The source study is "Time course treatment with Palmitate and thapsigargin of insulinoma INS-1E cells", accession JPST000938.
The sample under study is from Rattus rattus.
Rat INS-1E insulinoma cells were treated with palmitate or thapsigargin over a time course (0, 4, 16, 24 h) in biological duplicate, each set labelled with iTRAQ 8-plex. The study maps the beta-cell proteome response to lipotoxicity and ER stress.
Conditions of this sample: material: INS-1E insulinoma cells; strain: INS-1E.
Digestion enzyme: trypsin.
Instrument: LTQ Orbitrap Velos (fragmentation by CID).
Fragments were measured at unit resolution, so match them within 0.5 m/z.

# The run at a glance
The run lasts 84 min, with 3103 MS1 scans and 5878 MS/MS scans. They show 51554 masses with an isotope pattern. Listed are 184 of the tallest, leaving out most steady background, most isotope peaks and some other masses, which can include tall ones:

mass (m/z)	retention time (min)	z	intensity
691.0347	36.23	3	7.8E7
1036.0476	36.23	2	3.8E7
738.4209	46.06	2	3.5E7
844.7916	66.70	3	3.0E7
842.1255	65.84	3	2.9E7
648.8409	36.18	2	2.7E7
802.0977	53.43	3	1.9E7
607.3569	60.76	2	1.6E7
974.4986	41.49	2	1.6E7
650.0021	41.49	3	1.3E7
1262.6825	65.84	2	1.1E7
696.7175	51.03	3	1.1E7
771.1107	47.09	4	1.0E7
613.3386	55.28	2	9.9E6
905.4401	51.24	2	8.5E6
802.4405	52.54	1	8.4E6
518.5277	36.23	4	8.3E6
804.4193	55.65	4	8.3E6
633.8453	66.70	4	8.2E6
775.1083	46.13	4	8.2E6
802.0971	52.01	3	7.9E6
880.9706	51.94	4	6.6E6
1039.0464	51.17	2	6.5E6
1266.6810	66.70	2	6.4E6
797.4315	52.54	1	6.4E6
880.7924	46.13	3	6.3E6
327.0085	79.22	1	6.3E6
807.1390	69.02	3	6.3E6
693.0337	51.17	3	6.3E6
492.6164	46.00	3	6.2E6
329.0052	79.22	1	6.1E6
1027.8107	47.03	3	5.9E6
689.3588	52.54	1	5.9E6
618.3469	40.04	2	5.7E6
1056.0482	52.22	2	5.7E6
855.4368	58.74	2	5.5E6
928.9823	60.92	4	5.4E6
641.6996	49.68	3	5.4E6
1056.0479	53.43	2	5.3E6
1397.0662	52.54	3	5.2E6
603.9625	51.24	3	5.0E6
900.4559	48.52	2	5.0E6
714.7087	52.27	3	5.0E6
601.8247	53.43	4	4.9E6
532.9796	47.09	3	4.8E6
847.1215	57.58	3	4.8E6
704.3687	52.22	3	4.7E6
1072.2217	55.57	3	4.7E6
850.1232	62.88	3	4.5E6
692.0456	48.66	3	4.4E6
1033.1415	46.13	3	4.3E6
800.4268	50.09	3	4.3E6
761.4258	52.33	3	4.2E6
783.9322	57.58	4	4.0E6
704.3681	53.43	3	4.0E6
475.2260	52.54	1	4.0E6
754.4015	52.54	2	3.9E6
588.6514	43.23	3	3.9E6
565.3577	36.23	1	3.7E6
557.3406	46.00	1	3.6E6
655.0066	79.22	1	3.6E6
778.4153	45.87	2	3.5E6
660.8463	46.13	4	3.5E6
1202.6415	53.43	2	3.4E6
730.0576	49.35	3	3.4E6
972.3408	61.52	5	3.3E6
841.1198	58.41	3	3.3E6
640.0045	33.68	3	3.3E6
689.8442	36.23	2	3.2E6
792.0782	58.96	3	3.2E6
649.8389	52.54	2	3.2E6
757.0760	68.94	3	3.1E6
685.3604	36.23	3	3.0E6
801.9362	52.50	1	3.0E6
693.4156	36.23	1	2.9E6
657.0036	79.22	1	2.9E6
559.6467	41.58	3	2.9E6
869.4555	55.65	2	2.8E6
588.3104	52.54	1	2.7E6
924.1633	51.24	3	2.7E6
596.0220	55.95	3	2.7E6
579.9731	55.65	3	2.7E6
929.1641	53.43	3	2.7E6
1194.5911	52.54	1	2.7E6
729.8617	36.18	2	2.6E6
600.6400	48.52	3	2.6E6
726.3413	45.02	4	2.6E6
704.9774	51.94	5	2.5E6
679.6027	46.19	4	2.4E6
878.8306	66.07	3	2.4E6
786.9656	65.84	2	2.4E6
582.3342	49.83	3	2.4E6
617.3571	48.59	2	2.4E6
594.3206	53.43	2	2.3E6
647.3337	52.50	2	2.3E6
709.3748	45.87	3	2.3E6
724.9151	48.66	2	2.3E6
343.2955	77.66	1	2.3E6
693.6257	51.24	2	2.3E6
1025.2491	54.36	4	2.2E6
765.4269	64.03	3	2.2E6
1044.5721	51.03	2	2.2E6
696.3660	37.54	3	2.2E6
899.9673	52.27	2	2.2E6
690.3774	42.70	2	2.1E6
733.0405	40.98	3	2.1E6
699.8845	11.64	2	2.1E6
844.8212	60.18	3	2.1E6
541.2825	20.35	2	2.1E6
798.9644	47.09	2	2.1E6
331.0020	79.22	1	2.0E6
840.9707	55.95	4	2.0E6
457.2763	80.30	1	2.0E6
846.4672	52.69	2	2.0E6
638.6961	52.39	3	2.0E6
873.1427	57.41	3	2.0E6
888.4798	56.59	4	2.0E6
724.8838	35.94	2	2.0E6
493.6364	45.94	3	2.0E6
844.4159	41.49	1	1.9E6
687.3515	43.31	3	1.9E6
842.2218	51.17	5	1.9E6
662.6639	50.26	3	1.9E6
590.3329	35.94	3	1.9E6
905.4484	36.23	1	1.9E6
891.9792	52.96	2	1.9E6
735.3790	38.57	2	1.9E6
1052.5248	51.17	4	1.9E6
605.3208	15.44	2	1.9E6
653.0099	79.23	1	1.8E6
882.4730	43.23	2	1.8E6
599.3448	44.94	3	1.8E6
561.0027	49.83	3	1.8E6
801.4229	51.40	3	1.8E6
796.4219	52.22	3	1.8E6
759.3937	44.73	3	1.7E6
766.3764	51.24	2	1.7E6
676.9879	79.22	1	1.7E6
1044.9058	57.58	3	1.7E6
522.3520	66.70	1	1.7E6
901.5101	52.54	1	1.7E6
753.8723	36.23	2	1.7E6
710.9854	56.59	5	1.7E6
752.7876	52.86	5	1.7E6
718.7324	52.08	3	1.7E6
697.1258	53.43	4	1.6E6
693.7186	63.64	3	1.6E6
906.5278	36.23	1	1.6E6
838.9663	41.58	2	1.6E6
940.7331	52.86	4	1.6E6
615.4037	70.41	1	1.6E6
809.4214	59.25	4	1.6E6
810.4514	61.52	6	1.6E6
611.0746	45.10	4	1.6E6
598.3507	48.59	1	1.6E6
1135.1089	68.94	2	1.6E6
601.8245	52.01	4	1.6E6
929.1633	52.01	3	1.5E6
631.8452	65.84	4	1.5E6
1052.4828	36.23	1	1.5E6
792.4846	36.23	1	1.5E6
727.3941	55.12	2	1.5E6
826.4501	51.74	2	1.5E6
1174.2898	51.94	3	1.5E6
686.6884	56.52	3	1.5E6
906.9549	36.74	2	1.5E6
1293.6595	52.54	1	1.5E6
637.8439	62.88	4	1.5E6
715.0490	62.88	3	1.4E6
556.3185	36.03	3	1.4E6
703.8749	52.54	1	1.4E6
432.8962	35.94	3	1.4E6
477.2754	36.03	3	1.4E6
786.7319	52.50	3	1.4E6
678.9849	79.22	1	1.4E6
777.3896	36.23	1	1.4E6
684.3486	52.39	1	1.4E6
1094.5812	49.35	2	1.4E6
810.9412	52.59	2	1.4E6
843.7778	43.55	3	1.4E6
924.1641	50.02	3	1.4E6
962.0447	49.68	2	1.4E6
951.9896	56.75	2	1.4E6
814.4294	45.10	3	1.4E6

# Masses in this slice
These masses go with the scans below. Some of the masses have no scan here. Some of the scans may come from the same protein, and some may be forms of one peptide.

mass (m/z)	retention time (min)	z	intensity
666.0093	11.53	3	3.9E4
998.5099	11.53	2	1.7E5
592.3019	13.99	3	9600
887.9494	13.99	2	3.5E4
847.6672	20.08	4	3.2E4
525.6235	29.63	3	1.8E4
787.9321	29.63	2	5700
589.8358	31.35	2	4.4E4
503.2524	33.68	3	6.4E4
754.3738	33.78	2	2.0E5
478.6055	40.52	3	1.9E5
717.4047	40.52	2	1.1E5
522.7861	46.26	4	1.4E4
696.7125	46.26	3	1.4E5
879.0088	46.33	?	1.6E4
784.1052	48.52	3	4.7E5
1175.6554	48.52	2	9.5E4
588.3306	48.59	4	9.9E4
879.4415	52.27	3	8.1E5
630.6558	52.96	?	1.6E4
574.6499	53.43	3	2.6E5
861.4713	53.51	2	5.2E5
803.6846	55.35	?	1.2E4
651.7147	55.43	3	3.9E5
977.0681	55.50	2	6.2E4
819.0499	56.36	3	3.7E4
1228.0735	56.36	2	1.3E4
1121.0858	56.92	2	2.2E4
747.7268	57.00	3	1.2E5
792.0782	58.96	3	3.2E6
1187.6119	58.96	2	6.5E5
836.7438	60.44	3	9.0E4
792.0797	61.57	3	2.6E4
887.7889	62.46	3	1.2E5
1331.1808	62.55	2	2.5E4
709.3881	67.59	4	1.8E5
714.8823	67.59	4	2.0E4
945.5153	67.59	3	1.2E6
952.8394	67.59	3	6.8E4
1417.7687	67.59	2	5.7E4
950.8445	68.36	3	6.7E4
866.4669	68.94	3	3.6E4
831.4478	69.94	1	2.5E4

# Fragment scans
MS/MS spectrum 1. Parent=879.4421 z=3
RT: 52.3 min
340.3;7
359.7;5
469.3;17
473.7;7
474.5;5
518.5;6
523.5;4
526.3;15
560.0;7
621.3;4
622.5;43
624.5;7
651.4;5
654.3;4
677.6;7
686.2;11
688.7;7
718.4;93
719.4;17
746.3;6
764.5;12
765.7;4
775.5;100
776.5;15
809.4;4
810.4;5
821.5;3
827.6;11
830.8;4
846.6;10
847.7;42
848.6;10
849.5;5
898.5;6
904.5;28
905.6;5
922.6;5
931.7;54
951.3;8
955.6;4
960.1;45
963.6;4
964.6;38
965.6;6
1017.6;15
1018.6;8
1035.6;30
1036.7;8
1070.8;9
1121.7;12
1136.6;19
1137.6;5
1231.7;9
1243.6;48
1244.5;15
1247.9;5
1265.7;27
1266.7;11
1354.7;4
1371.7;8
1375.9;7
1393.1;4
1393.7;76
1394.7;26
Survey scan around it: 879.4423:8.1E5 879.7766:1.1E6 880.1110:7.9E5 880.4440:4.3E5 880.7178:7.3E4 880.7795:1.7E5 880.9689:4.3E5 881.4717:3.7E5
Proposed sequence: [iTRAQ8plex]-W[Dioxidation]QLTVATEQPELEGPPEGYR [90%]
From: Nucleolar RNA helicase 2 (Ddx21, Q3B8Q1, Rattus norvegicus)
Labelled peaks: 621.3 [y5], 718.4 [y6], 359.7 [y6++], 775.5 [y7], 904.5 [y8], 1017.6 [y9], 1243.6 [y11], 622.5 [y11++], 1371.7 [y12], 686.2 [y12++], 523.5 [b1], 651.4 [b2], 764.5 [b3], 964.6 [b5], 1035.6 [b6], 1136.6 [b7], 1265.7 [b8], 1393.7 [b9], 810.4 [b11++], 931.7 [b13++], 960.1 [b14++], 1121.7 [b17++], 1231.7 [b19++], 1375.9 [b9-H2O], 922.6 [b13-H2O++], 951.3 [b14-H2O++], 719.4 [y6 iso1], 765.7 [b3 iso1], 776.5 [y7 iso1], 905.6 [y8 iso1], 965.6 [b5 iso1], 1036.7 [b6 iso1], 1137.6 [b7 iso1], 1244.5 [y11 iso1], 1266.7 [b8 iso1], 1394.7 [b9 iso1]

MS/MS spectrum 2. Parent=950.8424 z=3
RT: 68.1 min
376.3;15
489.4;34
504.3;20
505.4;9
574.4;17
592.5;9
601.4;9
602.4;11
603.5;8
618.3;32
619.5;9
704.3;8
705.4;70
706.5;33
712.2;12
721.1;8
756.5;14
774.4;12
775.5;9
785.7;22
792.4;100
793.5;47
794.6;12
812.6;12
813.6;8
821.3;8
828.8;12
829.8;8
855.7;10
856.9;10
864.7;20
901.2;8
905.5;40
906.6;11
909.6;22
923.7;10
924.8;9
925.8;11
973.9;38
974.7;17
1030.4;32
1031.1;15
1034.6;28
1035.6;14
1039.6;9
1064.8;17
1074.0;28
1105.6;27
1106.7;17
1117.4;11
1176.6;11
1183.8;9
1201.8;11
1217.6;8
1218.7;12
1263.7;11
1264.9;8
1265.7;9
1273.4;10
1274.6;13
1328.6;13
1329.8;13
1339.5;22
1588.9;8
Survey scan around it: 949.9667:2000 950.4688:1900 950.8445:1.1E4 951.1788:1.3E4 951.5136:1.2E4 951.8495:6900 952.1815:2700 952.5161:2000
Proposed sequence: unknown

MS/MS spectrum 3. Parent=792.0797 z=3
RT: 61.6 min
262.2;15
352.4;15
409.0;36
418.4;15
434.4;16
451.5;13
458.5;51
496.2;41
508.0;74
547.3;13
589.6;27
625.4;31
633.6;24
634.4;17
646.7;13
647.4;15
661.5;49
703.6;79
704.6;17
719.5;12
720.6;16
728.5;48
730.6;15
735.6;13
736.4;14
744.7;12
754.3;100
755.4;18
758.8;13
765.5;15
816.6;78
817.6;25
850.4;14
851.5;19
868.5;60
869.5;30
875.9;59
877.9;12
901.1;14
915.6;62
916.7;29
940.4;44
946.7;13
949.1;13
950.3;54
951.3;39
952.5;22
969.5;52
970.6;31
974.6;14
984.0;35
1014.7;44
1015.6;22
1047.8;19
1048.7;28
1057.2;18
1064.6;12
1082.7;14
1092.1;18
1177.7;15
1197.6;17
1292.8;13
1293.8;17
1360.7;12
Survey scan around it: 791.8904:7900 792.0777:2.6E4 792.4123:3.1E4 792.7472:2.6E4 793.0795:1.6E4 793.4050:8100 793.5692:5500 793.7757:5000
Proposed sequence: [iTRAQ8plex]-GAQAAIVVYDITNEESFSR [99%]
From: Ras-related protein Rab-5A (Rab5a, M0RC99, Rattus norvegicus)
Labelled peaks: 262.2 [y2], 496.2 [y4], 625.4 [y5], 868.5 [y7], 969.5 [y8], 1082.7 [y9], 1197.6 [y10], 1360.7 [y11], 730.6 [y12++], 352.4 [b5++], 816.6 [b6], 409.0 [b6++], 915.6 [b7], 1014.7 [b8], 508.0 [b8++], 1177.7 [b9], 589.6 [b9++], 1292.8 [b10], 703.6 [b11++], 875.9 [b14++], 940.4 [b15++], 984.0 [b16++], 1057.2 [b17++], 736.4 [y6-H2O], 850.4 [y7-H2O], 974.6 [b16-H2O++], 754.3 [b12++ or y6], 817.6 [b6 iso1], 869.5 [y7 iso1], 916.7 [b7 iso1], 970.6 [y8 iso1], 1015.6 [b8 iso1]

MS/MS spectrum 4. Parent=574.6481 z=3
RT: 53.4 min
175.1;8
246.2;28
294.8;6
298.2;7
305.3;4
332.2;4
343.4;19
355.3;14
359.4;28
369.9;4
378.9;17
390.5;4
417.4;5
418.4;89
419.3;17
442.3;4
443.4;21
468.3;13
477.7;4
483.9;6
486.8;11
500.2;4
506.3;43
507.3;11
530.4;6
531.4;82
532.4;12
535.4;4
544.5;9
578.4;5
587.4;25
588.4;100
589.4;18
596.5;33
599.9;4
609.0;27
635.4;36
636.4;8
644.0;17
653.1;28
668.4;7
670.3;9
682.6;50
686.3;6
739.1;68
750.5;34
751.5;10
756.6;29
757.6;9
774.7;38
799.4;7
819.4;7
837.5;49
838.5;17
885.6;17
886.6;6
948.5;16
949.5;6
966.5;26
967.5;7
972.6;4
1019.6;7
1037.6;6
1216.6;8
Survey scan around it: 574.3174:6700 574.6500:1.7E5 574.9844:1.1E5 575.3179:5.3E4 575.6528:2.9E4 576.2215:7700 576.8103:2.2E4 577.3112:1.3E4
Proposed sequence: [iTRAQ8plex]-ILGPAESDEFLAR [99%]
From: E3 ubiquitin-protein ligase UBR4 (Ubr4, Q2TL32, Rattus norvegicus)
Labelled peaks: 175.1 [y1], 246.2 [y2], 359.4 [y3], 506.3 [y4], 635.4 [y5], 750.5 [y6], 837.5 [y7], 966.5 [y8], 483.9 [y8++], 1037.6 [y9], 596.5 [y11++], 653.1 [y12++], 418.4 [b1], 531.4 [b2], 588.4 [b3], 343.4 [b4++], 756.6 [b5], 378.9 [b5++], 885.6 [b6], 443.4 [b6++], 972.6 [b7], 486.8 [b7++], 544.5 [b8++], 1216.6 [b9], 609.0 [b9++], 682.6 [b10++], 739.1 [b11++], 774.7 [b12++], 819.4 [y7-H2O], 948.5 [y8-H2O], 1019.6 [y9-H2O], 587.4 [y11-H2O++], 644.0 [y12-H2O++], 477.7 [b7-H2O++], 535.4 [b8-H2O++], 599.9 [b9-H2O++], 390.5 [a1], 507.3 [y4 iso1], 532.4 [b2 iso1], 589.4 [b3 iso1], 636.4 [y5 iso1], 751.5 [y6 iso1], 757.6 [b5 iso1], 838.5 [y7 iso1], 886.6 [b6 iso1], 967.5 [y8 iso1]

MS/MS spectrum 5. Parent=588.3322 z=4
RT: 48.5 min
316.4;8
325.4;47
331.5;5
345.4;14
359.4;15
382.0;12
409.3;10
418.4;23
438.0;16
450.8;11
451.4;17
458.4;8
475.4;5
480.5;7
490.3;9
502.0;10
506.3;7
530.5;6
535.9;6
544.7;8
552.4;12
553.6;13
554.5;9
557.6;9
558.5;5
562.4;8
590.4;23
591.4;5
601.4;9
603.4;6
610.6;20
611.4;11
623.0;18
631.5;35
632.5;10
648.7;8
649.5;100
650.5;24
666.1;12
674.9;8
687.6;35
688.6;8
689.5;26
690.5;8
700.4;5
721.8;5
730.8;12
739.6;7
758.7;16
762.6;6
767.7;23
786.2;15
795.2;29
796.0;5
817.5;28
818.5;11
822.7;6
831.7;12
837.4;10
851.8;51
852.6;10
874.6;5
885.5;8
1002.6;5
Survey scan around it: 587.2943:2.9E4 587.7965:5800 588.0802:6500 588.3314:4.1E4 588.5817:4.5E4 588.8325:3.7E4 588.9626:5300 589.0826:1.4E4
Proposed sequence: [iTRAQ8plex]-IGDVQGQELESQLPTK[iTRAQ8plex] [99%]
From: Deubiquitinating protein VCPIP1 (Vcpip1, Q8CF97, Rattus norvegicus)
Labelled peaks: 451.4 [y1], 552.4 [y2], 649.5 [y3], 325.4 [y3++], 762.6 [y4], 382.0 [y4++], 610.6 [y8++], 674.9 [y9++], 767.7 [y11++], 831.7 [y12++], 418.4 [b1], 475.4 [b2], 590.4 [b3], 689.5 [b4], 817.5 [b5], 874.6 [b6], 1002.6 [b7], 623.0 [b9++], 687.6 [b10++], 795.2 [b12++], 851.8 [b13++], 631.5 [y3-H2O], 758.7 [y11-H2O++], 557.6 [b8-H2O++], 786.2 [b12-H2O++], 562.4 [a3], 591.4 [b3 iso1], 650.5 [y3 iso1], 690.5 [b4 iso1], 818.5 [b5 iso1]

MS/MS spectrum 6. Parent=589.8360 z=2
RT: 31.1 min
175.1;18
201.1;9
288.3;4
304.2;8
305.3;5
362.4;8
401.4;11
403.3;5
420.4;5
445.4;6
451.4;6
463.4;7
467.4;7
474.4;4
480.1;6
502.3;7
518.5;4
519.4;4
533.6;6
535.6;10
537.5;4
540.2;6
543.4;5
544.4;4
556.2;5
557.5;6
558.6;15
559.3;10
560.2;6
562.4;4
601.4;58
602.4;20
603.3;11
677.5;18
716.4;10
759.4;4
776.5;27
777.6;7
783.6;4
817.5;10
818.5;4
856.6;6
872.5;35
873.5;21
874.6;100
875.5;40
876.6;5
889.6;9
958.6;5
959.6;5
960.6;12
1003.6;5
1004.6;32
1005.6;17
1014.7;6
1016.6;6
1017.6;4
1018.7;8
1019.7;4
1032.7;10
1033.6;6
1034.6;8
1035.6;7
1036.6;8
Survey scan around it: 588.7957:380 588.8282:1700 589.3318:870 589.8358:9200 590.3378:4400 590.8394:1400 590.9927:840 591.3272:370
Proposed sequence: [iTRAQ8plex]-GTDVVLDR [99%]
From: Intracellular hyaluronan-binding protein 4 (Habp4, A1L1K8, Rattus norvegicus)
Labelled peaks: 175.1 [y1], 403.3 [y3], 502.3 [y4], 601.4 [y5], 716.4 [y6], 817.5 [y7], 362.4 [b1], 463.4 [b2], 677.5 [b4], 776.5 [b5], 889.6 [b6], 1004.6 [b7], 445.4 [b2-H2O], 602.4 [y5 iso1], 777.6 [b5 iso1], 818.5 [y7 iso1], 1005.6 [b7 iso1]

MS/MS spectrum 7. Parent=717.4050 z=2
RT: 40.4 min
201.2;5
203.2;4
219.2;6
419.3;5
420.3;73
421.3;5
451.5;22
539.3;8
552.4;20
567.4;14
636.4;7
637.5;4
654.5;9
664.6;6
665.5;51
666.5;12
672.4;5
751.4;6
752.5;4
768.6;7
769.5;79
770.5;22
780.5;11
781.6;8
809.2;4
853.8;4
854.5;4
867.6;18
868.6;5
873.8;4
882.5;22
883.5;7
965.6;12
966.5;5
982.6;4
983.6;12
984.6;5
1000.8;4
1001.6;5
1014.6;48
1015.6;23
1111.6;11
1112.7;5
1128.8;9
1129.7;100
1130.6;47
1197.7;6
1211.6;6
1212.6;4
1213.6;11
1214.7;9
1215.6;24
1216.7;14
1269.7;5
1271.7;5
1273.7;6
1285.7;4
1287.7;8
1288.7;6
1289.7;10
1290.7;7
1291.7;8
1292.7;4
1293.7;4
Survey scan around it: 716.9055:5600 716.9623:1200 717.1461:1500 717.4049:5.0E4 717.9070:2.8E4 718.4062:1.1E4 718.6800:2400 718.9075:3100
Proposed sequence: [iTRAQ8plex]-DFSDITK[iTRAQ8plex] [99%]
From: Nucleolar RNA helicase 2 (Ddx21, Q3B8Q1, Rattus norvegicus)
Labelled peaks: 451.5 [y1], 552.4 [y2], 665.5 [y3], 780.5 [y4], 867.6 [y5], 1014.6 [y6], 420.3 [b1], 567.4 [b2], 654.5 [b3], 769.5 [b4], 882.5 [b5], 983.6 [b6], 636.4 [b3-H2O], 751.4 [b4-H2O], 965.6 [b6-H2O], 539.3 [a2], 854.5 [a5], 421.3 [b1 iso1], 666.5 [y3 iso1], 770.5 [b4 iso1], 868.6 [y5 iso1], 883.5 [b5 iso1], 966.5 [b6-H2O iso1], 984.6 [b6 iso1], 1015.6 [y6 iso1]

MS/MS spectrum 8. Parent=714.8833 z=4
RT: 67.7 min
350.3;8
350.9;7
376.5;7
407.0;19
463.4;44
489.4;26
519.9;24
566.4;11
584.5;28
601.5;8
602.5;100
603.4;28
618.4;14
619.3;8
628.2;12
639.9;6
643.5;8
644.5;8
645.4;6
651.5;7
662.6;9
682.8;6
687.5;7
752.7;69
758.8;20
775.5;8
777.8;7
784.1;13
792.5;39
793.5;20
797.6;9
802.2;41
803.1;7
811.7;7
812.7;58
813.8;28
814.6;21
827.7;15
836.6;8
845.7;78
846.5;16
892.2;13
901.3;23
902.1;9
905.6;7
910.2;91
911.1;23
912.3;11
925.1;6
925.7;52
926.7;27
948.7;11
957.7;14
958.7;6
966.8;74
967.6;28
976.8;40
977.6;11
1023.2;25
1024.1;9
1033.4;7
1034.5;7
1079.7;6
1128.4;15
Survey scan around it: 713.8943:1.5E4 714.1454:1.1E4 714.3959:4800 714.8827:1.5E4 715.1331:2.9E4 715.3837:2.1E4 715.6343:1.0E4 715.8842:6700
Proposed sequence: [iTRAQ8plex]-ALLPLLLESSTESAAEISSNSLER plus a sodium ion in place of a proton (+21.982 Da), site not determined [90%]
From: E3 ubiquitin-protein ligase UBR4 (Ubr4, Q2TL32, Rattus norvegicus)
Labelled peaks: 618.4 [y5], 792.5 [y7], 905.6 [y8], 758.8 [y14++], 802.2 [y15++], 845.7 [y16++], 910.2 [y17++], 966.8 [y18++], 1023.2 [y19++], 1079.7 [y20++], 1128.4 [y21++], 376.5 [b1], 489.4 [b2], 602.5 [b3], 812.7 [b5], 925.7 [b6], 463.4 [b6++], 797.6 [b12++], 976.8 [b16++], 1033.4 [b17++], 687.5 [y6-H2O], 836.6 [y16-H2O++], 584.5 [b3-H2O or b8++], 603.4 [b3 iso1], 793.5 [y7 iso1], 813.8 [b5 iso1], 926.7 [b6 iso1]

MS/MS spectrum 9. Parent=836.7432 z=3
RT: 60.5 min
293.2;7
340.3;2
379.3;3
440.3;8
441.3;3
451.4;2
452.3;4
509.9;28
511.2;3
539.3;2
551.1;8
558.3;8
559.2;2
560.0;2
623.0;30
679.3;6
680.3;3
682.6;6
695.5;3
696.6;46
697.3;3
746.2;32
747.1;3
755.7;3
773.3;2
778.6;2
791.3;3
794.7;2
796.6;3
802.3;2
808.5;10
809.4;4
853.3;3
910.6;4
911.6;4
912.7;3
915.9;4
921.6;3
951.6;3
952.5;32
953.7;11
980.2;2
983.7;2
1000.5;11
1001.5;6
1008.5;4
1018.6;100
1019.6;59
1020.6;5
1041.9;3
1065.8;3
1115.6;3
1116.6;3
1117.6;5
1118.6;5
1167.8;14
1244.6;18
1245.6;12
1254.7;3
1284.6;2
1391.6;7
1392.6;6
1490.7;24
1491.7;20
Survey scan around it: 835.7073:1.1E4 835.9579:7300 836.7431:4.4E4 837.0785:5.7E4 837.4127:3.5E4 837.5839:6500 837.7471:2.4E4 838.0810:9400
Proposed sequence: [iTRAQ8plex]-FC[Carbamidomethyl]P[Oxidation]AGVYEFVPLEQGDGFR [70%]
From: Electron transfer flavoprotein-ubiquinone oxidoreductase, mitochondrial (Etfdh, Q6UPE1, Rattus norvegicus), if the peptide is right
Labelled peaks: 379.3 [y3], 679.3 [y6], 340.3 [y6++], 808.5 [y7], 921.6 [y8], 1018.6 [y9], 509.9 [y9++], 1117.6 [y10], 452.3 [b1], 796.6 [b4], 853.3 [b5], 952.5 [b6], 1115.6 [b7], 1244.6 [b8], 623.0 [b8++], 1391.6 [b9], 696.6 [b9++], 1490.7 [b10], 746.2 [b10++], 1167.8 [b18++], 1000.5 [y9-H2O], 809.4 [y7 iso1], 953.7 [b6 iso1], 1019.6 [y9 iso1], 1116.6 [b7 iso1], 1245.6 [b8 iso1], 1392.6 [b9 iso1], 1491.7 [b10 iso1]

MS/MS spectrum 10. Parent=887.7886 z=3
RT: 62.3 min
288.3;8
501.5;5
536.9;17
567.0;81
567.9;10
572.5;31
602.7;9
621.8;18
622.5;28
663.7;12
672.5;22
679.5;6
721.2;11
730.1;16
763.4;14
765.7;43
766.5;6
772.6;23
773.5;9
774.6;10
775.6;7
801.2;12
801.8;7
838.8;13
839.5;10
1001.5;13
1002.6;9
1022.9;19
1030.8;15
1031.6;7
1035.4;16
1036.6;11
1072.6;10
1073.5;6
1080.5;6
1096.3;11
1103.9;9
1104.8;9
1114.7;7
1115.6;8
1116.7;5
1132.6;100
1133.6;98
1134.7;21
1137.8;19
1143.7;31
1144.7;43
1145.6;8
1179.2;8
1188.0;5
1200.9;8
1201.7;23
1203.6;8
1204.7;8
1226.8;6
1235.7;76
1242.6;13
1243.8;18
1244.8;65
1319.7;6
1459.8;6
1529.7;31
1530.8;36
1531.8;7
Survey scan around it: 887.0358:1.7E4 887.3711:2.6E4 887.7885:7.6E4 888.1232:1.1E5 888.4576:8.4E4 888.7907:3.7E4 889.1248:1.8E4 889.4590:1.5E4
Proposed sequence: [iTRAQ8plex]-ALYEGYAAVTDAPPEC[Carbamidomethyl]FLTLR [90%]
From: Dipeptidyl peptidase 3 (Dpp3, O55096, Rattus norvegicus)
Labelled peaks: 288.3 [y2], 1035.4 [y8], 1132.6 [y9], 567.0 [y9++], 1203.6 [y10], 602.7 [y10++], 1001.5 [b6], 1072.6 [b7], 536.9 [b7++], 572.5 [b8++], 1242.6 [b9], 672.5 [b10++], 730.1 [b11++], 1529.7 [b12], 765.7 [b12++], 1080.5 [b17++], 1114.7 [y9-H2O], 763.4 [b4-H2O], 721.2 [b11-H2O++], 1143.7 [y20++ or b8], 1002.6 [b6 iso1], 1073.5 [b7 iso1], 1530.8 [b12 iso1]

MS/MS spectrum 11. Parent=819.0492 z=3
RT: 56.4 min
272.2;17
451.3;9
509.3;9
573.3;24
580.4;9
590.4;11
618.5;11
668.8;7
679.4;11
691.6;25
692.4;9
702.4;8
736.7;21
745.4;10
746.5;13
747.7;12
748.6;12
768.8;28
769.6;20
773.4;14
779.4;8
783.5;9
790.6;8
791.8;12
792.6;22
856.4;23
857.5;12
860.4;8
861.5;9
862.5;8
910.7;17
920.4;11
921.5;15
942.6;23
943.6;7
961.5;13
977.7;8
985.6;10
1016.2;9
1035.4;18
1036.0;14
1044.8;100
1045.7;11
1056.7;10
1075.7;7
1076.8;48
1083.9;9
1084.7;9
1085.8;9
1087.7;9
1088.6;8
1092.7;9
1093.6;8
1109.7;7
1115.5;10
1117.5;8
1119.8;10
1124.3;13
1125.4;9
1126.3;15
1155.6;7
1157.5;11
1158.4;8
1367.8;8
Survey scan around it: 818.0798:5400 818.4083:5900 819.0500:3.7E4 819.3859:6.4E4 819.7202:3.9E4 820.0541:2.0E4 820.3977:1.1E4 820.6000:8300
Proposed sequence: [iTRAQ8plex]-M[Oxidation]M[Oxidation]AFC[Carbamidomethyl]YQILTDPNFDPR [90%]
From: Importin 8 (Ipo8, A0A0G2K6J6, Rattus norvegicus)
Labelled peaks: 272.2 [y2], 745.4 [y6], 860.4 [y7], 691.6 [b8++], 856.4 [b11++], 1035.4 [b14++], 1092.7 [b15++], 961.5 [y8 or b13++]

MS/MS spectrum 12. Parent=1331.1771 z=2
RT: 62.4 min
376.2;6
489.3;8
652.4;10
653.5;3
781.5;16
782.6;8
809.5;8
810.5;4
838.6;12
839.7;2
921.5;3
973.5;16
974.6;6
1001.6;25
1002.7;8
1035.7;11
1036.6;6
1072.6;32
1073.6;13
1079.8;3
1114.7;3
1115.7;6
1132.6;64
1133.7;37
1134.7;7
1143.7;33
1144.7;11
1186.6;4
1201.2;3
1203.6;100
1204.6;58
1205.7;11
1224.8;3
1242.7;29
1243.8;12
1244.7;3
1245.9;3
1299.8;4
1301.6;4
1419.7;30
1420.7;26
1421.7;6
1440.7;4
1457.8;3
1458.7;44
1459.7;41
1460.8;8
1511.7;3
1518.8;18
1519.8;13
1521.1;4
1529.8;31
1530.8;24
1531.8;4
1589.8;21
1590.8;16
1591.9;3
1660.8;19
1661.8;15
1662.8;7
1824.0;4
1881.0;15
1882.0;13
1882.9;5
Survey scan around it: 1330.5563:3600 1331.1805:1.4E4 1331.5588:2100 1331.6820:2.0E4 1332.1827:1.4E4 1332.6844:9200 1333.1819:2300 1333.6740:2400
The same neutral mass as scan 10, at another charge and at about the same time. Recurring here: that scan's b6, b7, b9, b12, y8, y9 and y10.
Proposed sequence: [iTRAQ8plex]-ALYEGYAAVTDAPPEC[Carbamidomethyl]FLTLR [99%]
From: Dipeptidyl peptidase 3 (Dpp3, O55096, Rattus norvegicus)
Labelled peaks: 809.5 [y6], 1035.7 [y8], 1132.6 [y9], 1203.6 [y10], 1419.7 [y12], 1518.8 [y13], 1589.8 [y14], 1660.8 [y15], 1824.0 [y16], 1881.0 [y17], 376.2 [b1], 489.3 [b2], 652.4 [b3], 781.5 [b4], 838.6 [b5], 1001.6 [b6], 1072.6 [b7], 1242.7 [b9], 1458.7 [b11], 1529.8 [b12], 921.5 [y7-NH3], 1114.7 [y9-H2O], 1186.6 [y10-NH3], 1301.6 [y11-NH3], 1224.8 [b9-H2O], 1440.7 [b11-H2O], 1511.7 [b12-H2O], 973.5 [a6], 1143.7 [b8 or y20++], 653.5 [b3 iso1], 782.6 [b4 iso1], 839.7 [b5 iso1], 1002.7 [b6 iso1], 1036.6 [y8 iso1], 1073.6 [b7 iso1], 1133.7 [y9 iso1], 1204.6 [y10 iso1], 1243.8 [b9 iso1], 1420.7 [y12 iso1], 1459.7 [b11 iso1], 1519.8 [y13 iso1], 1530.8 [b12 iso1], 1590.8 [y14 iso1], 1661.8 [y15 iso1], 1882.0 [y17 iso1]

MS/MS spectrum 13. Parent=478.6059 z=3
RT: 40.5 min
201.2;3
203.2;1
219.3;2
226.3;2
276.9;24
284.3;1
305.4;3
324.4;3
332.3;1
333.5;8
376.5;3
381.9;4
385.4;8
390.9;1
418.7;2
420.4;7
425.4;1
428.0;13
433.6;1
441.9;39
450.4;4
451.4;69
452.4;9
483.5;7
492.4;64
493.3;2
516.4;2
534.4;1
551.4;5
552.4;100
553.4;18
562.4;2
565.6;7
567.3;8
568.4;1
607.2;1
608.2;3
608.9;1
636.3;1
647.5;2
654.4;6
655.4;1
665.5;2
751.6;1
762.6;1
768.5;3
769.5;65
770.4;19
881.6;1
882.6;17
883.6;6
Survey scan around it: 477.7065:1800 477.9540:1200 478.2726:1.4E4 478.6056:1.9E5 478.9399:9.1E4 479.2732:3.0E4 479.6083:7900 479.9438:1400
The same neutral mass as scan 7, at another charge and at about the same time. The peaks in common include scan 7's b1, b2, b3, b4, b5, y1, y2 and y3.
Proposed sequence: [iTRAQ8plex]-DFSDITK[iTRAQ8plex] [99%]
From: Nucleolar RNA helicase 2 (Ddx21, Q3B8Q1, Rattus norvegicus)
Labelled peaks: 451.4 [y1], 552.4 [y2], 276.9 [y2++], 665.5 [y3], 333.5 [y3++], 420.4 [b1], 567.3 [b2], 654.4 [b3], 769.5 [b4], 385.4 [b4++], 882.6 [b5], 441.9 [b5++], 492.4 [b6++], 647.5 [y3-H2O], 381.9 [y4-H2O++], 376.5 [b4-H2O++], 483.5 [b6-H2O++], 452.4 [y1 iso1], 553.4 [y2 iso1], 568.4 [b2 iso1], 655.4 [b3 iso1], 770.4 [b4 iso1], 883.6 [b5 iso1]

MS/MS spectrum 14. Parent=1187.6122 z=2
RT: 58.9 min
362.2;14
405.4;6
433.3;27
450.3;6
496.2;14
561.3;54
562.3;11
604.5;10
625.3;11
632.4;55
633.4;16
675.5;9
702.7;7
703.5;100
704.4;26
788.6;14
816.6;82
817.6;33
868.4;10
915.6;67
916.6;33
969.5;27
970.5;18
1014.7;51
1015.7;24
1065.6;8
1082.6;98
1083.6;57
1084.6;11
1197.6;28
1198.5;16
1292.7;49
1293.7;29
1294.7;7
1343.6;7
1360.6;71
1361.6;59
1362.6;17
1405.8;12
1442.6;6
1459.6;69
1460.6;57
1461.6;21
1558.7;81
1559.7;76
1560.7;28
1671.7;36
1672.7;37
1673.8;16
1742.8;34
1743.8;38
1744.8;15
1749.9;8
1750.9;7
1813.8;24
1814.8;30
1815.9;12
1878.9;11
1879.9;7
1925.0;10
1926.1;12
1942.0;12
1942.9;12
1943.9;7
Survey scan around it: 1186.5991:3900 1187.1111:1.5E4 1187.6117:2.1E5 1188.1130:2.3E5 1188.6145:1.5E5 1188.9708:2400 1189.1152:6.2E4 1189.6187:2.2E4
The same neutral mass as scan 3, in a different charge state, but 3 min earlier. Recurring here: scan 3's b10, y4, y5, y7, y8, y9, y10 and y11.
Proposed sequence: [iTRAQ8plex]-GAQAAIVVYDITNEESFSR [99%]
From: Ras-related protein Rab-5A (Rab5a, M0RC99, Rattus norvegicus)
Labelled peaks: 496.2 [y4], 625.3 [y5], 868.4 [y7], 969.5 [y8], 1082.6 [y9], 1197.6 [y10], 1360.6 [y11], 1459.6 [y12], 1558.7 [y13], 1671.7 [y14], 1742.8 [y15], 1813.8 [y16], 1942.0 [y17], 362.2 [b1], 433.3 [b2], 561.3 [b3], 632.4 [b4], 703.5 [b5], 816.6 [b6], 915.6 [b7], 1014.7 [b8], 1292.7 [b10], 1405.8 [b11], 1749.9 [b14], 1878.9 [b15], 1065.6 [y9-NH3], 1343.6 [y11-NH3], 1442.6 [y12-NH3], 1925.0 [y17-NH3], 405.4 [a2], 604.5 [a4], 675.5 [a5], 788.6 [a6], 562.3 [b3 iso1], 633.4 [b4 iso1], 704.4 [b5 iso1], 817.6 [b6 iso1], 916.6 [b7 iso1], 970.5 [y8 iso1], 1015.7 [b8 iso1], 1083.6 [y9 iso1], 1198.5 [y10 iso1], 1293.7 [b10 iso1], 1361.6 [y11 iso1], 1460.6 [y12 iso1], 1559.7 [y13 iso1], 1672.7 [y14 iso1], 1743.8 [y15 iso1], 1750.9 [b14 iso1], 1814.8 [y16 iso1], 1879.9 [b15 iso1], 1926.1 [y17-NH3 iso1], 1942.9 [y17 iso1]

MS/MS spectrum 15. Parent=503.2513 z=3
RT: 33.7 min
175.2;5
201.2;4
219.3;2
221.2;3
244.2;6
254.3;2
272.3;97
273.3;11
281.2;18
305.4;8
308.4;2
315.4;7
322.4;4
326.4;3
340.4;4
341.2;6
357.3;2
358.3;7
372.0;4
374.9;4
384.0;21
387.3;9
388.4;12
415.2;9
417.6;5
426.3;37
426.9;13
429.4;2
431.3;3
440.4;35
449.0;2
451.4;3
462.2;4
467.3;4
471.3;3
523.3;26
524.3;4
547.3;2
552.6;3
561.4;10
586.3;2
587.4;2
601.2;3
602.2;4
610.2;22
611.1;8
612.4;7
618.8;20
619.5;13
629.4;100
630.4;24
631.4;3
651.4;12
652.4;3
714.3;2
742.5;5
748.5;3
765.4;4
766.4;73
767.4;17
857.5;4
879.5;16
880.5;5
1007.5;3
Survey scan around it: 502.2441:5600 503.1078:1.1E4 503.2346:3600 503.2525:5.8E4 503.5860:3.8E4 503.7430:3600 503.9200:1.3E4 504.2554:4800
Proposed sequence: [iTRAQ8plex]-W[Dioxidation]QDIQNDPR [90%]
From: Chromodomain-helicase-DNA-binding protein 4 (Chd4, E9PU01, Rattus norvegicus)
Labelled peaks: 175.2 [y1], 272.3 [y2], 387.3 [y3], 629.4 [y5], 315.4 [y5++], 742.5 [y6], 372.0 [y6++], 857.5 [y7], 429.4 [y7++], 523.3 [b1], 651.4 [b2], 766.4 [b3], 384.0 [b3++], 879.5 [b4], 440.4 [b4++], 1007.5 [b5], 561.4 [b6++], 618.8 [b7++], 254.3 [y2-H2O], 612.4 [y5-NH3], 748.5 [b3-H2O], 524.3 [b1 iso1], 630.4 [y5 iso1], 652.4 [b2 iso1], 767.4 [b3 iso1], 880.5 [b4 iso1]

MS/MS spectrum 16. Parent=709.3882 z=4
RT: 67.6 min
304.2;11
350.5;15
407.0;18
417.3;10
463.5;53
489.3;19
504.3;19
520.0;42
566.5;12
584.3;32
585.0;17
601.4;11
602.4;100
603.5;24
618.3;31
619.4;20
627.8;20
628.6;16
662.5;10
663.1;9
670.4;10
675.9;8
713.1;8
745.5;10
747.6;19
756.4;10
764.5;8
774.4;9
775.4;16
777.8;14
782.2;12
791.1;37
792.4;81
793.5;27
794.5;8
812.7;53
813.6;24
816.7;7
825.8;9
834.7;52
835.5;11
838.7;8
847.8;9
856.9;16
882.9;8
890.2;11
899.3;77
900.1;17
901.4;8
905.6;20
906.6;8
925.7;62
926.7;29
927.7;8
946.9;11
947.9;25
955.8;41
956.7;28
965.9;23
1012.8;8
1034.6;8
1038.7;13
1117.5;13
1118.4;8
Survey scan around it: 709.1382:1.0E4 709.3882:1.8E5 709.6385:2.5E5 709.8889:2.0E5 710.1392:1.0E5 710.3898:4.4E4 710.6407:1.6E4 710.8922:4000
Relative to scan 8, the neutral mass is about 21.98 Da lighter. Shared peaks include that scan's b2, b3, b5, b6, b6++, y5, y7 and y8. Shifted by that mass, divided by the ion's charge: that scan's b16++ to 965.9, y14++ to 747.6, y15++ to 791.1, y16++ to 834.7, y17++ to 899.3.
Proposed sequence: [iTRAQ8plex]-ALLPLLLESSTESAAEISSNSLER [99%]
From: E3 ubiquitin-protein ligase UBR4 (Ubr4, Q2TL32, Rattus norvegicus)
Labelled peaks: 304.2 [y2], 417.3 [y3], 504.3 [y4], 618.3 [y5], 792.4 [y7], 905.6 [y8], 1034.6 [y9], 747.6 [y14++], 791.1 [y15++], 834.7 [y16++], 899.3 [y17++], 955.8 [y18++], 489.3 [b2], 602.4 [b3], 812.7 [b5], 925.7 [b6], 463.5 [b6++], 1038.7 [b7], 520.0 [b7++], 901.4 [b15++], 965.9 [b16++], 774.4 [y7-H2O], 603.5 [b3 iso1], 793.5 [y7 iso1], 813.6 [b5 iso1], 906.6 [y8 iso1], 926.7 [b6 iso1]

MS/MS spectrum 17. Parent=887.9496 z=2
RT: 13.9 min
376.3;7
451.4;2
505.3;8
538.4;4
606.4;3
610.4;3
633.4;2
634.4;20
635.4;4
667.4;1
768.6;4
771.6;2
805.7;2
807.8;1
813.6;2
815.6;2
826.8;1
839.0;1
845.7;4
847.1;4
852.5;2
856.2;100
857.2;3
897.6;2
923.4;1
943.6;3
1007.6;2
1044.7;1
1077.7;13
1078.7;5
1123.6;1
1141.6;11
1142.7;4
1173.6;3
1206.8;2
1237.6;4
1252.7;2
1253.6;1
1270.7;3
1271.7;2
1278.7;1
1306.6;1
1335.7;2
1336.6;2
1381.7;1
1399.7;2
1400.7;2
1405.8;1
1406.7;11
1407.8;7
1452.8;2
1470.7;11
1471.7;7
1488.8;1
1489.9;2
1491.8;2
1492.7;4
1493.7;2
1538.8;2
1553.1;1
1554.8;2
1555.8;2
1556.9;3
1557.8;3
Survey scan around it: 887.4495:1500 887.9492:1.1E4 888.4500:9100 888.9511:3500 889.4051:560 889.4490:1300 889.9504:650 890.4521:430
Proposed sequence: [iTRAQ8plex]-AEEPM[Oxidation]ETESK[iTRAQ8plex] [99%]
From: Chromodomain-helicase-DNA-binding protein 4 (Chd4, E9PU01, Rattus norvegicus)
Labelled peaks: 451.4 [y1], 538.4 [y2], 667.4 [y3], 768.6 [y4], 1141.6 [y7], 1270.7 [y8], 376.3 [b1], 505.3 [b2], 634.4 [b3], 1007.6 [b6], 1237.6 [b8], 1306.6 [b9-H2O], 606.4 [a3], 635.4 [b3 iso1], 1142.7 [y7 iso1], 1271.7 [y8 iso1]

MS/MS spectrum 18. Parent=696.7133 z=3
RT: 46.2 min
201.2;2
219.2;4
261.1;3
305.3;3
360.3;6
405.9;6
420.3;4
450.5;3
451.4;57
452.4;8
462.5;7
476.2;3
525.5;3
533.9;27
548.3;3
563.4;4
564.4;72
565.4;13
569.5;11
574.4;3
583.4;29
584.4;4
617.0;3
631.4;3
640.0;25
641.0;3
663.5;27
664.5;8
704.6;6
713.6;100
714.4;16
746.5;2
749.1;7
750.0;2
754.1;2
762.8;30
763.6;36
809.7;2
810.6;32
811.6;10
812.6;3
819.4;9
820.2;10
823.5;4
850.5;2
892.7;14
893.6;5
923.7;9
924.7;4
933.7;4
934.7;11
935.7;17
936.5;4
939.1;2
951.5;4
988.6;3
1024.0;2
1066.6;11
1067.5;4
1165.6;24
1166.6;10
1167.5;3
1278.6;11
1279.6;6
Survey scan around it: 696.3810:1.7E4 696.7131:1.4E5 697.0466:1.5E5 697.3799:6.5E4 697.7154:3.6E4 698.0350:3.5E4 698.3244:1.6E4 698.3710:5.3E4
Proposed sequence: [iTRAQ8plex]-DQM[Oxidation]QQDVIM[Oxidation]VLK[iTRAQ8plex] [99%]
From: Neurobeachin (Nbea, A0A8I6AP41, Rattus norvegicus)
Labelled peaks: 451.4 [y1], 564.4 [y2], 663.5 [y3], 810.6 [y4], 405.9 [y4++], 923.7 [y5], 462.5 [y5++], 569.5 [y7++], 420.3 [b1], 548.3 [b2], 823.5 [b4], 951.5 [b5], 1066.6 [b6], 533.9 [b6++], 1165.6 [b7], 583.4 [b7++], 1278.6 [b8], 640.0 [b8++], 713.6 [b9++], 762.8 [b10++], 819.4 [b11++], 574.4 [b7-H2O++], 452.4 [y1 iso1], 565.4 [y2 iso1], 664.5 [y3 iso1], 811.6 [y4 iso1], 924.7 [y5 iso1], 1067.5 [b6 iso1], 1166.6 [b7 iso1], 1279.6 [b8 iso1]

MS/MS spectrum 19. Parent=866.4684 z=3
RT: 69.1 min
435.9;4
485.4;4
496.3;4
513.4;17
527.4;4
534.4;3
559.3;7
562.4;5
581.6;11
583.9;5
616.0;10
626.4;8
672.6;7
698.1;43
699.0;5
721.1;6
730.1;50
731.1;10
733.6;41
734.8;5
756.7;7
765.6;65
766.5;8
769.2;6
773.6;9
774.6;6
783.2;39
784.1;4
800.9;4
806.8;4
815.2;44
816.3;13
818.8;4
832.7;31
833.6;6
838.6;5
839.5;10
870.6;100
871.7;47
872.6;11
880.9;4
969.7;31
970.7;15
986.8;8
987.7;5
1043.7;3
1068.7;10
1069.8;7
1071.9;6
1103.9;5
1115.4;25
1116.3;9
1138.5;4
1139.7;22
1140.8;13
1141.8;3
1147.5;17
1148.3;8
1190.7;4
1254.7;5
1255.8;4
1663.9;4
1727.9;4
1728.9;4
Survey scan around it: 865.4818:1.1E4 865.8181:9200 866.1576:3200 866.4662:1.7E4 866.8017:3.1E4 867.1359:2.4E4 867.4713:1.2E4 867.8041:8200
Proposed sequence: [iTRAQ8plex]-SFTLTITVFTNPPQVATYHR [15%] / [iTRAQ8plex]-MSVFVSRSAHC[Carbamidomethyl]IVLHFRFV isolated at M+1 [15%]
Another sequence also explains some of the peaks.
From: Runt-related transcription factor 1 (Runx1, Q63046, Rattus norvegicus) (or a close relative), if the peptide is right
Labelled peaks, taking the likeliest candidate: 616.0 [y16+++], 1103.9 [y19++], 559.3 [y4-NH3], 1139.7 [a8], 765.6 [y13++ or b11++], 1068.7 [b7 or y9]

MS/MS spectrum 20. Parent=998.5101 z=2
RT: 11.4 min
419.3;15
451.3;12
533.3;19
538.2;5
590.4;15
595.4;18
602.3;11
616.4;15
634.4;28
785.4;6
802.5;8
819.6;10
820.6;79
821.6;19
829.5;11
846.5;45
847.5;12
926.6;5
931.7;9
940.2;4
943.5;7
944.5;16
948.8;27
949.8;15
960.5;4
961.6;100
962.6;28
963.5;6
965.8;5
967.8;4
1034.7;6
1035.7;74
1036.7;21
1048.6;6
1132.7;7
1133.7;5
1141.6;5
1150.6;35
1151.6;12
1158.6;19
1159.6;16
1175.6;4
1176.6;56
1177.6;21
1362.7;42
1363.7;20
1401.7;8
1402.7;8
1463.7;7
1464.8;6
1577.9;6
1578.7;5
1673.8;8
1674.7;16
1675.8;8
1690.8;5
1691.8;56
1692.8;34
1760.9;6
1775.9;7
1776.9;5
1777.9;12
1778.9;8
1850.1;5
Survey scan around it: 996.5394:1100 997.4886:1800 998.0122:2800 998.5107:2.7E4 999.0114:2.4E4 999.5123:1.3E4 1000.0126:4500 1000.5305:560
Proposed sequence: [iTRAQ8plex]-NNTPDDSQPQGSK[iTRAQ8plex] [99%]
From: GPRIN family member 3 (Gprin3, A0ABK0LZG4, Rattus norvegicus)
Labelled peaks: 451.3 [y1], 595.4 [y3], 820.6 [y5], 1035.7 [y7], 1150.6 [y8], 1362.7 [y10], 1463.7 [y11], 1577.9 [y12], 419.3 [b1], 533.3 [b2], 634.4 [b3], 846.5 [b5], 961.6 [b6], 1048.6 [b7], 1176.6 [b8], 1401.7 [b10], 802.5 [y5-H2O], 1132.7 [y8-H2O], 616.4 [b3-H2O], 829.5 [b5-NH3], 943.5 [b6-H2O], 944.5 [b6-NH3], 1158.6 [b8-H2O], 821.6 [y5 iso1], 847.5 [b5 iso1], 962.6 [b6 iso1], 1036.7 [y7 iso1], 1151.6 [y8 iso1], 1177.6 [b8 iso1], 1363.7 [y10 iso1], 1402.7 [b10 iso1], 1464.8 [y11 iso1], 1578.7 [y12 iso1]

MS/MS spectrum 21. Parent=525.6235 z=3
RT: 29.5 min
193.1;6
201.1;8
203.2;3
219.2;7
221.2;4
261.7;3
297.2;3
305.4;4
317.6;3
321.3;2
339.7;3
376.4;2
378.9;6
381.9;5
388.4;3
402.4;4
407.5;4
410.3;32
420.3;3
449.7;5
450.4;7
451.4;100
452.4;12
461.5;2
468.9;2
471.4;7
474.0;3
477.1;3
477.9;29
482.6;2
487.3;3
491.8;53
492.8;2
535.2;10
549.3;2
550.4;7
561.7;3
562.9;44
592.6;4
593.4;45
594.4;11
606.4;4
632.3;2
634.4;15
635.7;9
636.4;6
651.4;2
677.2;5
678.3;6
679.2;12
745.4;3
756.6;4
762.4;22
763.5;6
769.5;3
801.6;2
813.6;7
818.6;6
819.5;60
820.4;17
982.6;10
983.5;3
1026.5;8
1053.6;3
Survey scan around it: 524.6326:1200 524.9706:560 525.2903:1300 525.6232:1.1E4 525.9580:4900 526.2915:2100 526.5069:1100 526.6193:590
Proposed sequence: [iTRAQ8plex]-DDVQGYAAK[iTRAQ8plex] [99%]
From: AP-2 complex subunit alpha (Ap2a1, A0A8I6A4J2, Rattus norvegicus)
Labelled peaks: 451.4 [y1], 593.4 [y3], 756.6 [y4], 378.9 [y4++], 813.6 [y5], 407.5 [y5++], 471.4 [y6++], 420.3 [b1], 535.2 [b2], 634.4 [b3], 762.4 [b4], 381.9 [b4++], 819.5 [b5], 410.3 [b5++], 982.6 [b6], 491.8 [b6++], 1053.6 [b7], 562.9 [b8++], 606.4 [a3], 452.4 [y1 iso1], 594.4 [y3 iso1], 763.5 [b4 iso1], 820.4 [b5 iso1], 983.5 [b6 iso1]

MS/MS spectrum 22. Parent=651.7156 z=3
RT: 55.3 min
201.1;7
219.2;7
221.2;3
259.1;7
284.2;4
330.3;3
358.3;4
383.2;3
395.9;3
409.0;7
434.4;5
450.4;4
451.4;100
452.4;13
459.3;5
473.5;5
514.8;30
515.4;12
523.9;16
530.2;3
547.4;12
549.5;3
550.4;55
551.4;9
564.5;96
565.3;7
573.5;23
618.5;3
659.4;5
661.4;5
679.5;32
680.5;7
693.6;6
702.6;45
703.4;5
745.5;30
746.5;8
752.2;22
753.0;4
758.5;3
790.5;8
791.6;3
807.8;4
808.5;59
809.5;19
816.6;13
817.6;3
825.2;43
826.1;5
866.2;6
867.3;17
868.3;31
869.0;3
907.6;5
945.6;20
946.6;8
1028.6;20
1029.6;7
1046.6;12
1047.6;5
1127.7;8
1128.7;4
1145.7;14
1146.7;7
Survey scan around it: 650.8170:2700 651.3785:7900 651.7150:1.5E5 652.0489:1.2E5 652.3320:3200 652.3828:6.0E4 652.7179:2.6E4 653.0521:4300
Proposed sequence: [iTRAQ8plex]-ELVVAETVEEVK[iTRAQ8plex] [99%]
From: Large ribosomal subunit protein mL50 (ENSRNOG00000068816, A0A8I6AF38, Rattus norvegicus)
Labelled peaks: 451.4 [y1], 550.4 [y2], 679.5 [y3], 808.5 [y4], 907.6 [y5], 547.4 [b2], 745.5 [b4], 816.6 [b5], 945.6 [b6], 473.5 [b6++], 1046.6 [b7], 523.9 [b7++], 1145.7 [b8], 573.5 [b8++], 702.6 [b10++], 661.4 [y3-H2O], 790.5 [y4-H2O], 1028.6 [b7-H2O], 514.8 [b7-H2O++], 1127.7 [b8-H2O], 564.5 [b8-H2O++], 693.6 [b10-H2O++], 618.5 [a3], 752.2 [b11++ or y11-NH3++], 452.4 [y1 iso1], 551.4 [y2 iso1], 680.5 [y3 iso1], 746.5 [b4 iso1], 809.5 [y4 iso1], 817.6 [b5 iso1], 946.6 [b6 iso1], 1029.6 [b7-H2O iso1], 1047.6 [b7 iso1], 1128.7 [b8-H2O iso1], 1146.7 [b8 iso1]

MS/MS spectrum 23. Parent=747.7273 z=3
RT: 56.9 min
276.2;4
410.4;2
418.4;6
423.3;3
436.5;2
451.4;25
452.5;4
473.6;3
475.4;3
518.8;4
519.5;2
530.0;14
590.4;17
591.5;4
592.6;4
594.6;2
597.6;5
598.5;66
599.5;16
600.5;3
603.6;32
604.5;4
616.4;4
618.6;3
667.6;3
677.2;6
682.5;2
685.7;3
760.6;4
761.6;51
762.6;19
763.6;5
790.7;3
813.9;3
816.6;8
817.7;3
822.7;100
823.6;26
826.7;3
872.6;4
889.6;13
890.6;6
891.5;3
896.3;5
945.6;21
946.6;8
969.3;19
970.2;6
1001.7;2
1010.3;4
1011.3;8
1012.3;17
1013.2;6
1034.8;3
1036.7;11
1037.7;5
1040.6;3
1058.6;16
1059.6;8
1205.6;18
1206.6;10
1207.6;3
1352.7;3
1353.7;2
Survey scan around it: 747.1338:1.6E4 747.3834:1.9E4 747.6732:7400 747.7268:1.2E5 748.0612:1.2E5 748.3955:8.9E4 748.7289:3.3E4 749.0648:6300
Proposed sequence: [iTRAQ8plex]-LGDPEELM[Oxidation]FQYFK[iTRAQ8plex] [99%]
From: N-alpha-acetyltransferase 25, NatB auxiliary subunit (Naa25, Q6QI44, Rattus norvegicus)
Labelled peaks: 451.4 [y1], 598.5 [y2], 761.6 [y3], 889.6 [y4], 1036.7 [y5], 592.6 [y6++], 826.7 [y10++], 418.4 [b1], 475.4 [b2], 590.4 [b3], 816.6 [b5], 945.6 [b6], 1058.6 [b7], 530.0 [b7++], 1205.6 [b8], 603.6 [b8++], 1352.7 [b9], 822.7 [b11++], 872.6 [y4-NH3], 1040.6 [b7-H2O], 452.5 [y1 iso1], 591.5 [b3 iso1], 599.5 [y2 iso1], 762.6 [y3 iso1], 817.7 [b5 iso1], 890.6 [y4 iso1], 946.6 [b6 iso1], 1037.7 [y5 iso1], 1059.6 [b7 iso1], 1206.6 [b8 iso1], 1353.7 [b9 iso1]

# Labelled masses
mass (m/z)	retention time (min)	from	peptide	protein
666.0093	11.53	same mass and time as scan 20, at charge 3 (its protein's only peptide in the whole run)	[iTRAQ8plex]-NNTPDDSQPQGSK[iTRAQ8plex]	Gprin3 (rests on one peptide)
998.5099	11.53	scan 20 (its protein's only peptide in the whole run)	[iTRAQ8plex]-NNTPDDSQPQGSK[iTRAQ8plex]	Gprin3 (rests on one peptide)
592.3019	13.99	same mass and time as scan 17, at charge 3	[iTRAQ8plex]-AEEPM[Oxidation]ETESK[iTRAQ8plex]	Chd4
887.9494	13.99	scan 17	[iTRAQ8plex]-AEEPM[Oxidation]ETESK[iTRAQ8plex]	Chd4
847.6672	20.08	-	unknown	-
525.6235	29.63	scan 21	[iTRAQ8plex]-DDVQGYAAK[iTRAQ8plex]	Ap2a1
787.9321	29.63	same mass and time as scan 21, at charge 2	[iTRAQ8plex]-DDVQGYAAK[iTRAQ8plex]	Ap2a1
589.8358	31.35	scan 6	[iTRAQ8plex]-GTDVVLDR	Habp4
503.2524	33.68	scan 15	[iTRAQ8plex]-W[Dioxidation]QDIQNDPR	Chd4
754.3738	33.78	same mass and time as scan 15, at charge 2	[iTRAQ8plex]-W[Dioxidation]QDIQNDPR	Chd4
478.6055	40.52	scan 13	[iTRAQ8plex]-DFSDITK[iTRAQ8plex]	Ddx21
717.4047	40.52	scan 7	[iTRAQ8plex]-DFSDITK[iTRAQ8plex]	Ddx21
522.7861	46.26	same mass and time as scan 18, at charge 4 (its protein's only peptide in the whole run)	[iTRAQ8plex]-DQM[Oxidation]QQDVIM[Oxidation]VLK[iTRAQ8plex]	Nbea (rests on one peptide)
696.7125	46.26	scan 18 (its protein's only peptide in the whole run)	[iTRAQ8plex]-DQM[Oxidation]QQDVIM[Oxidation]VLK[iTRAQ8plex]	Nbea (rests on one peptide)
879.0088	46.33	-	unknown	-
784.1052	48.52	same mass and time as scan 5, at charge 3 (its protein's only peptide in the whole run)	[iTRAQ8plex]-IGDVQGQELESQLPTK[iTRAQ8plex]	Vcpip1 (rests on one peptide)
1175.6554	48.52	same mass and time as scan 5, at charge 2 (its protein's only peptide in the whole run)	[iTRAQ8plex]-IGDVQGQELESQLPTK[iTRAQ8plex]	Vcpip1 (rests on one peptide)
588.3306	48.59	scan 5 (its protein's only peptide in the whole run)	[iTRAQ8plex]-IGDVQGQELESQLPTK[iTRAQ8plex]	Vcpip1 (rests on one peptide)
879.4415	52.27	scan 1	[iTRAQ8plex]-W[Dioxidation]QLTVATEQPELEGPPEGYR	Ddx21
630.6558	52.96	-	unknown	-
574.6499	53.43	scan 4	[iTRAQ8plex]-ILGPAESDEFLAR	Ubr4
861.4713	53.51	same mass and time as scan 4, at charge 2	[iTRAQ8plex]-ILGPAESDEFLAR	Ubr4
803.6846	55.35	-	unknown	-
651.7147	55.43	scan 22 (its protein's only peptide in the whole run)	[iTRAQ8plex]-ELVVAETVEEVK[iTRAQ8plex]	Large ribosomal subunit protein mL50 (A0A8I6AF38) (rests on one peptide)
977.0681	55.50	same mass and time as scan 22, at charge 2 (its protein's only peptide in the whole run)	[iTRAQ8plex]-ELVVAETVEEVK[iTRAQ8plex]	Large ribosomal subunit protein mL50 (A0A8I6AF38) (rests on one peptide)
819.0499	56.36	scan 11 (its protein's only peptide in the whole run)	[iTRAQ8plex]-M[Oxidation]M[Oxidation]AFC[Carbamidomethyl]YQILTDPNFDPR	Ipo8 (rests on one peptide)
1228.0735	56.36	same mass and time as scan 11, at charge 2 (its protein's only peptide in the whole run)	[iTRAQ8plex]-M[Oxidation]M[Oxidation]AFC[Carbamidomethyl]YQILTDPNFDPR	Ipo8 (rests on one peptide)
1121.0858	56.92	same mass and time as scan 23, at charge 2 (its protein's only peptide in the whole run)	[iTRAQ8plex]-LGDPEELM[Oxidation]FQYFK[iTRAQ8plex]	Naa25 (rests on one peptide)
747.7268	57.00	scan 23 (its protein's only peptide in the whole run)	[iTRAQ8plex]-LGDPEELM[Oxidation]FQYFK[iTRAQ8plex]	Naa25 (rests on one peptide)
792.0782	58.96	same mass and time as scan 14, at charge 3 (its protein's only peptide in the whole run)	[iTRAQ8plex]-GAQAAIVVYDITNEESFSR	Rab5a (rests on one peptide)
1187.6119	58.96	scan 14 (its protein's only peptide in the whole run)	[iTRAQ8plex]-GAQAAIVVYDITNEESFSR	Rab5a (rests on one peptide)
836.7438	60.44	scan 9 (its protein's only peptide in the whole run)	[iTRAQ8plex]-FC[Carbamidomethyl]P[Oxidation]AGVYEFVPLEQGDGFR (uncertain)	Etfdh, if the peptide is right (rests on one peptide)
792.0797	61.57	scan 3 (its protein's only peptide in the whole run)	[iTRAQ8plex]-GAQAAIVVYDITNEESFSR	Rab5a (rests on one peptide)
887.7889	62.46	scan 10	[iTRAQ8plex]-ALYEGYAAVTDAPPEC[Carbamidomethyl]FLTLR	Dpp3
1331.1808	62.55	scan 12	[iTRAQ8plex]-ALYEGYAAVTDAPPEC[Carbamidomethyl]FLTLR	Dpp3
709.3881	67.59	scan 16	[iTRAQ8plex]-ALLPLLLESSTESAAEISSNSLER	Ubr4
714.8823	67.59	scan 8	[iTRAQ8plex]-ALLPLLLESSTESAAEISSNSLER + a sodium ion in place of a proton (+21.982 Da) (site open)	Ubr4
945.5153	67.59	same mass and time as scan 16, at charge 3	[iTRAQ8plex]-ALLPLLLESSTESAAEISSNSLER	Ubr4
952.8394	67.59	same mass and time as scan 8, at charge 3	[iTRAQ8plex]-ALLPLLLESSTESAAEISSNSLER and a sodium ion in place of a proton (+21.982 Da), position not fixed by the fragments	Ubr4
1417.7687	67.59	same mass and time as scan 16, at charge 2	[iTRAQ8plex]-ALLPLLLESSTESAAEISSNSLER	Ubr4
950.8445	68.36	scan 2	unknown	-
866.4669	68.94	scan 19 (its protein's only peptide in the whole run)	[iTRAQ8plex]-SFTLTITVFTNPPQVATYHR (only a guess)	Runx1 (or a close relative), if the peptide is right (rests on one peptide)
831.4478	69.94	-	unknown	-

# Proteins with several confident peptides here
- Scans 1, 7 and 13: 2 peptides of Nucleolar RNA helicase 2 (Ddx21, Q3B8Q1, Rattus norvegicus). These scans cover residues 275-281 and 699-718 of its 782 residues.
- Scans 4, 8 and 16: 2 peptides of E3 ubiquitin-protein ligase UBR4 (Ubr4, Q2TL32, Rattus norvegicus). These scans cover residues 1314-1350 of its 5194 residues.
- Scans 15 and 17: 2 peptides of Chromodomain-helicase-DNA-binding protein 4 (Chd4, E9PU01, Rattus norvegicus). These scans cover residues 1643-1652 and 1765-1773 of its 1928 residues.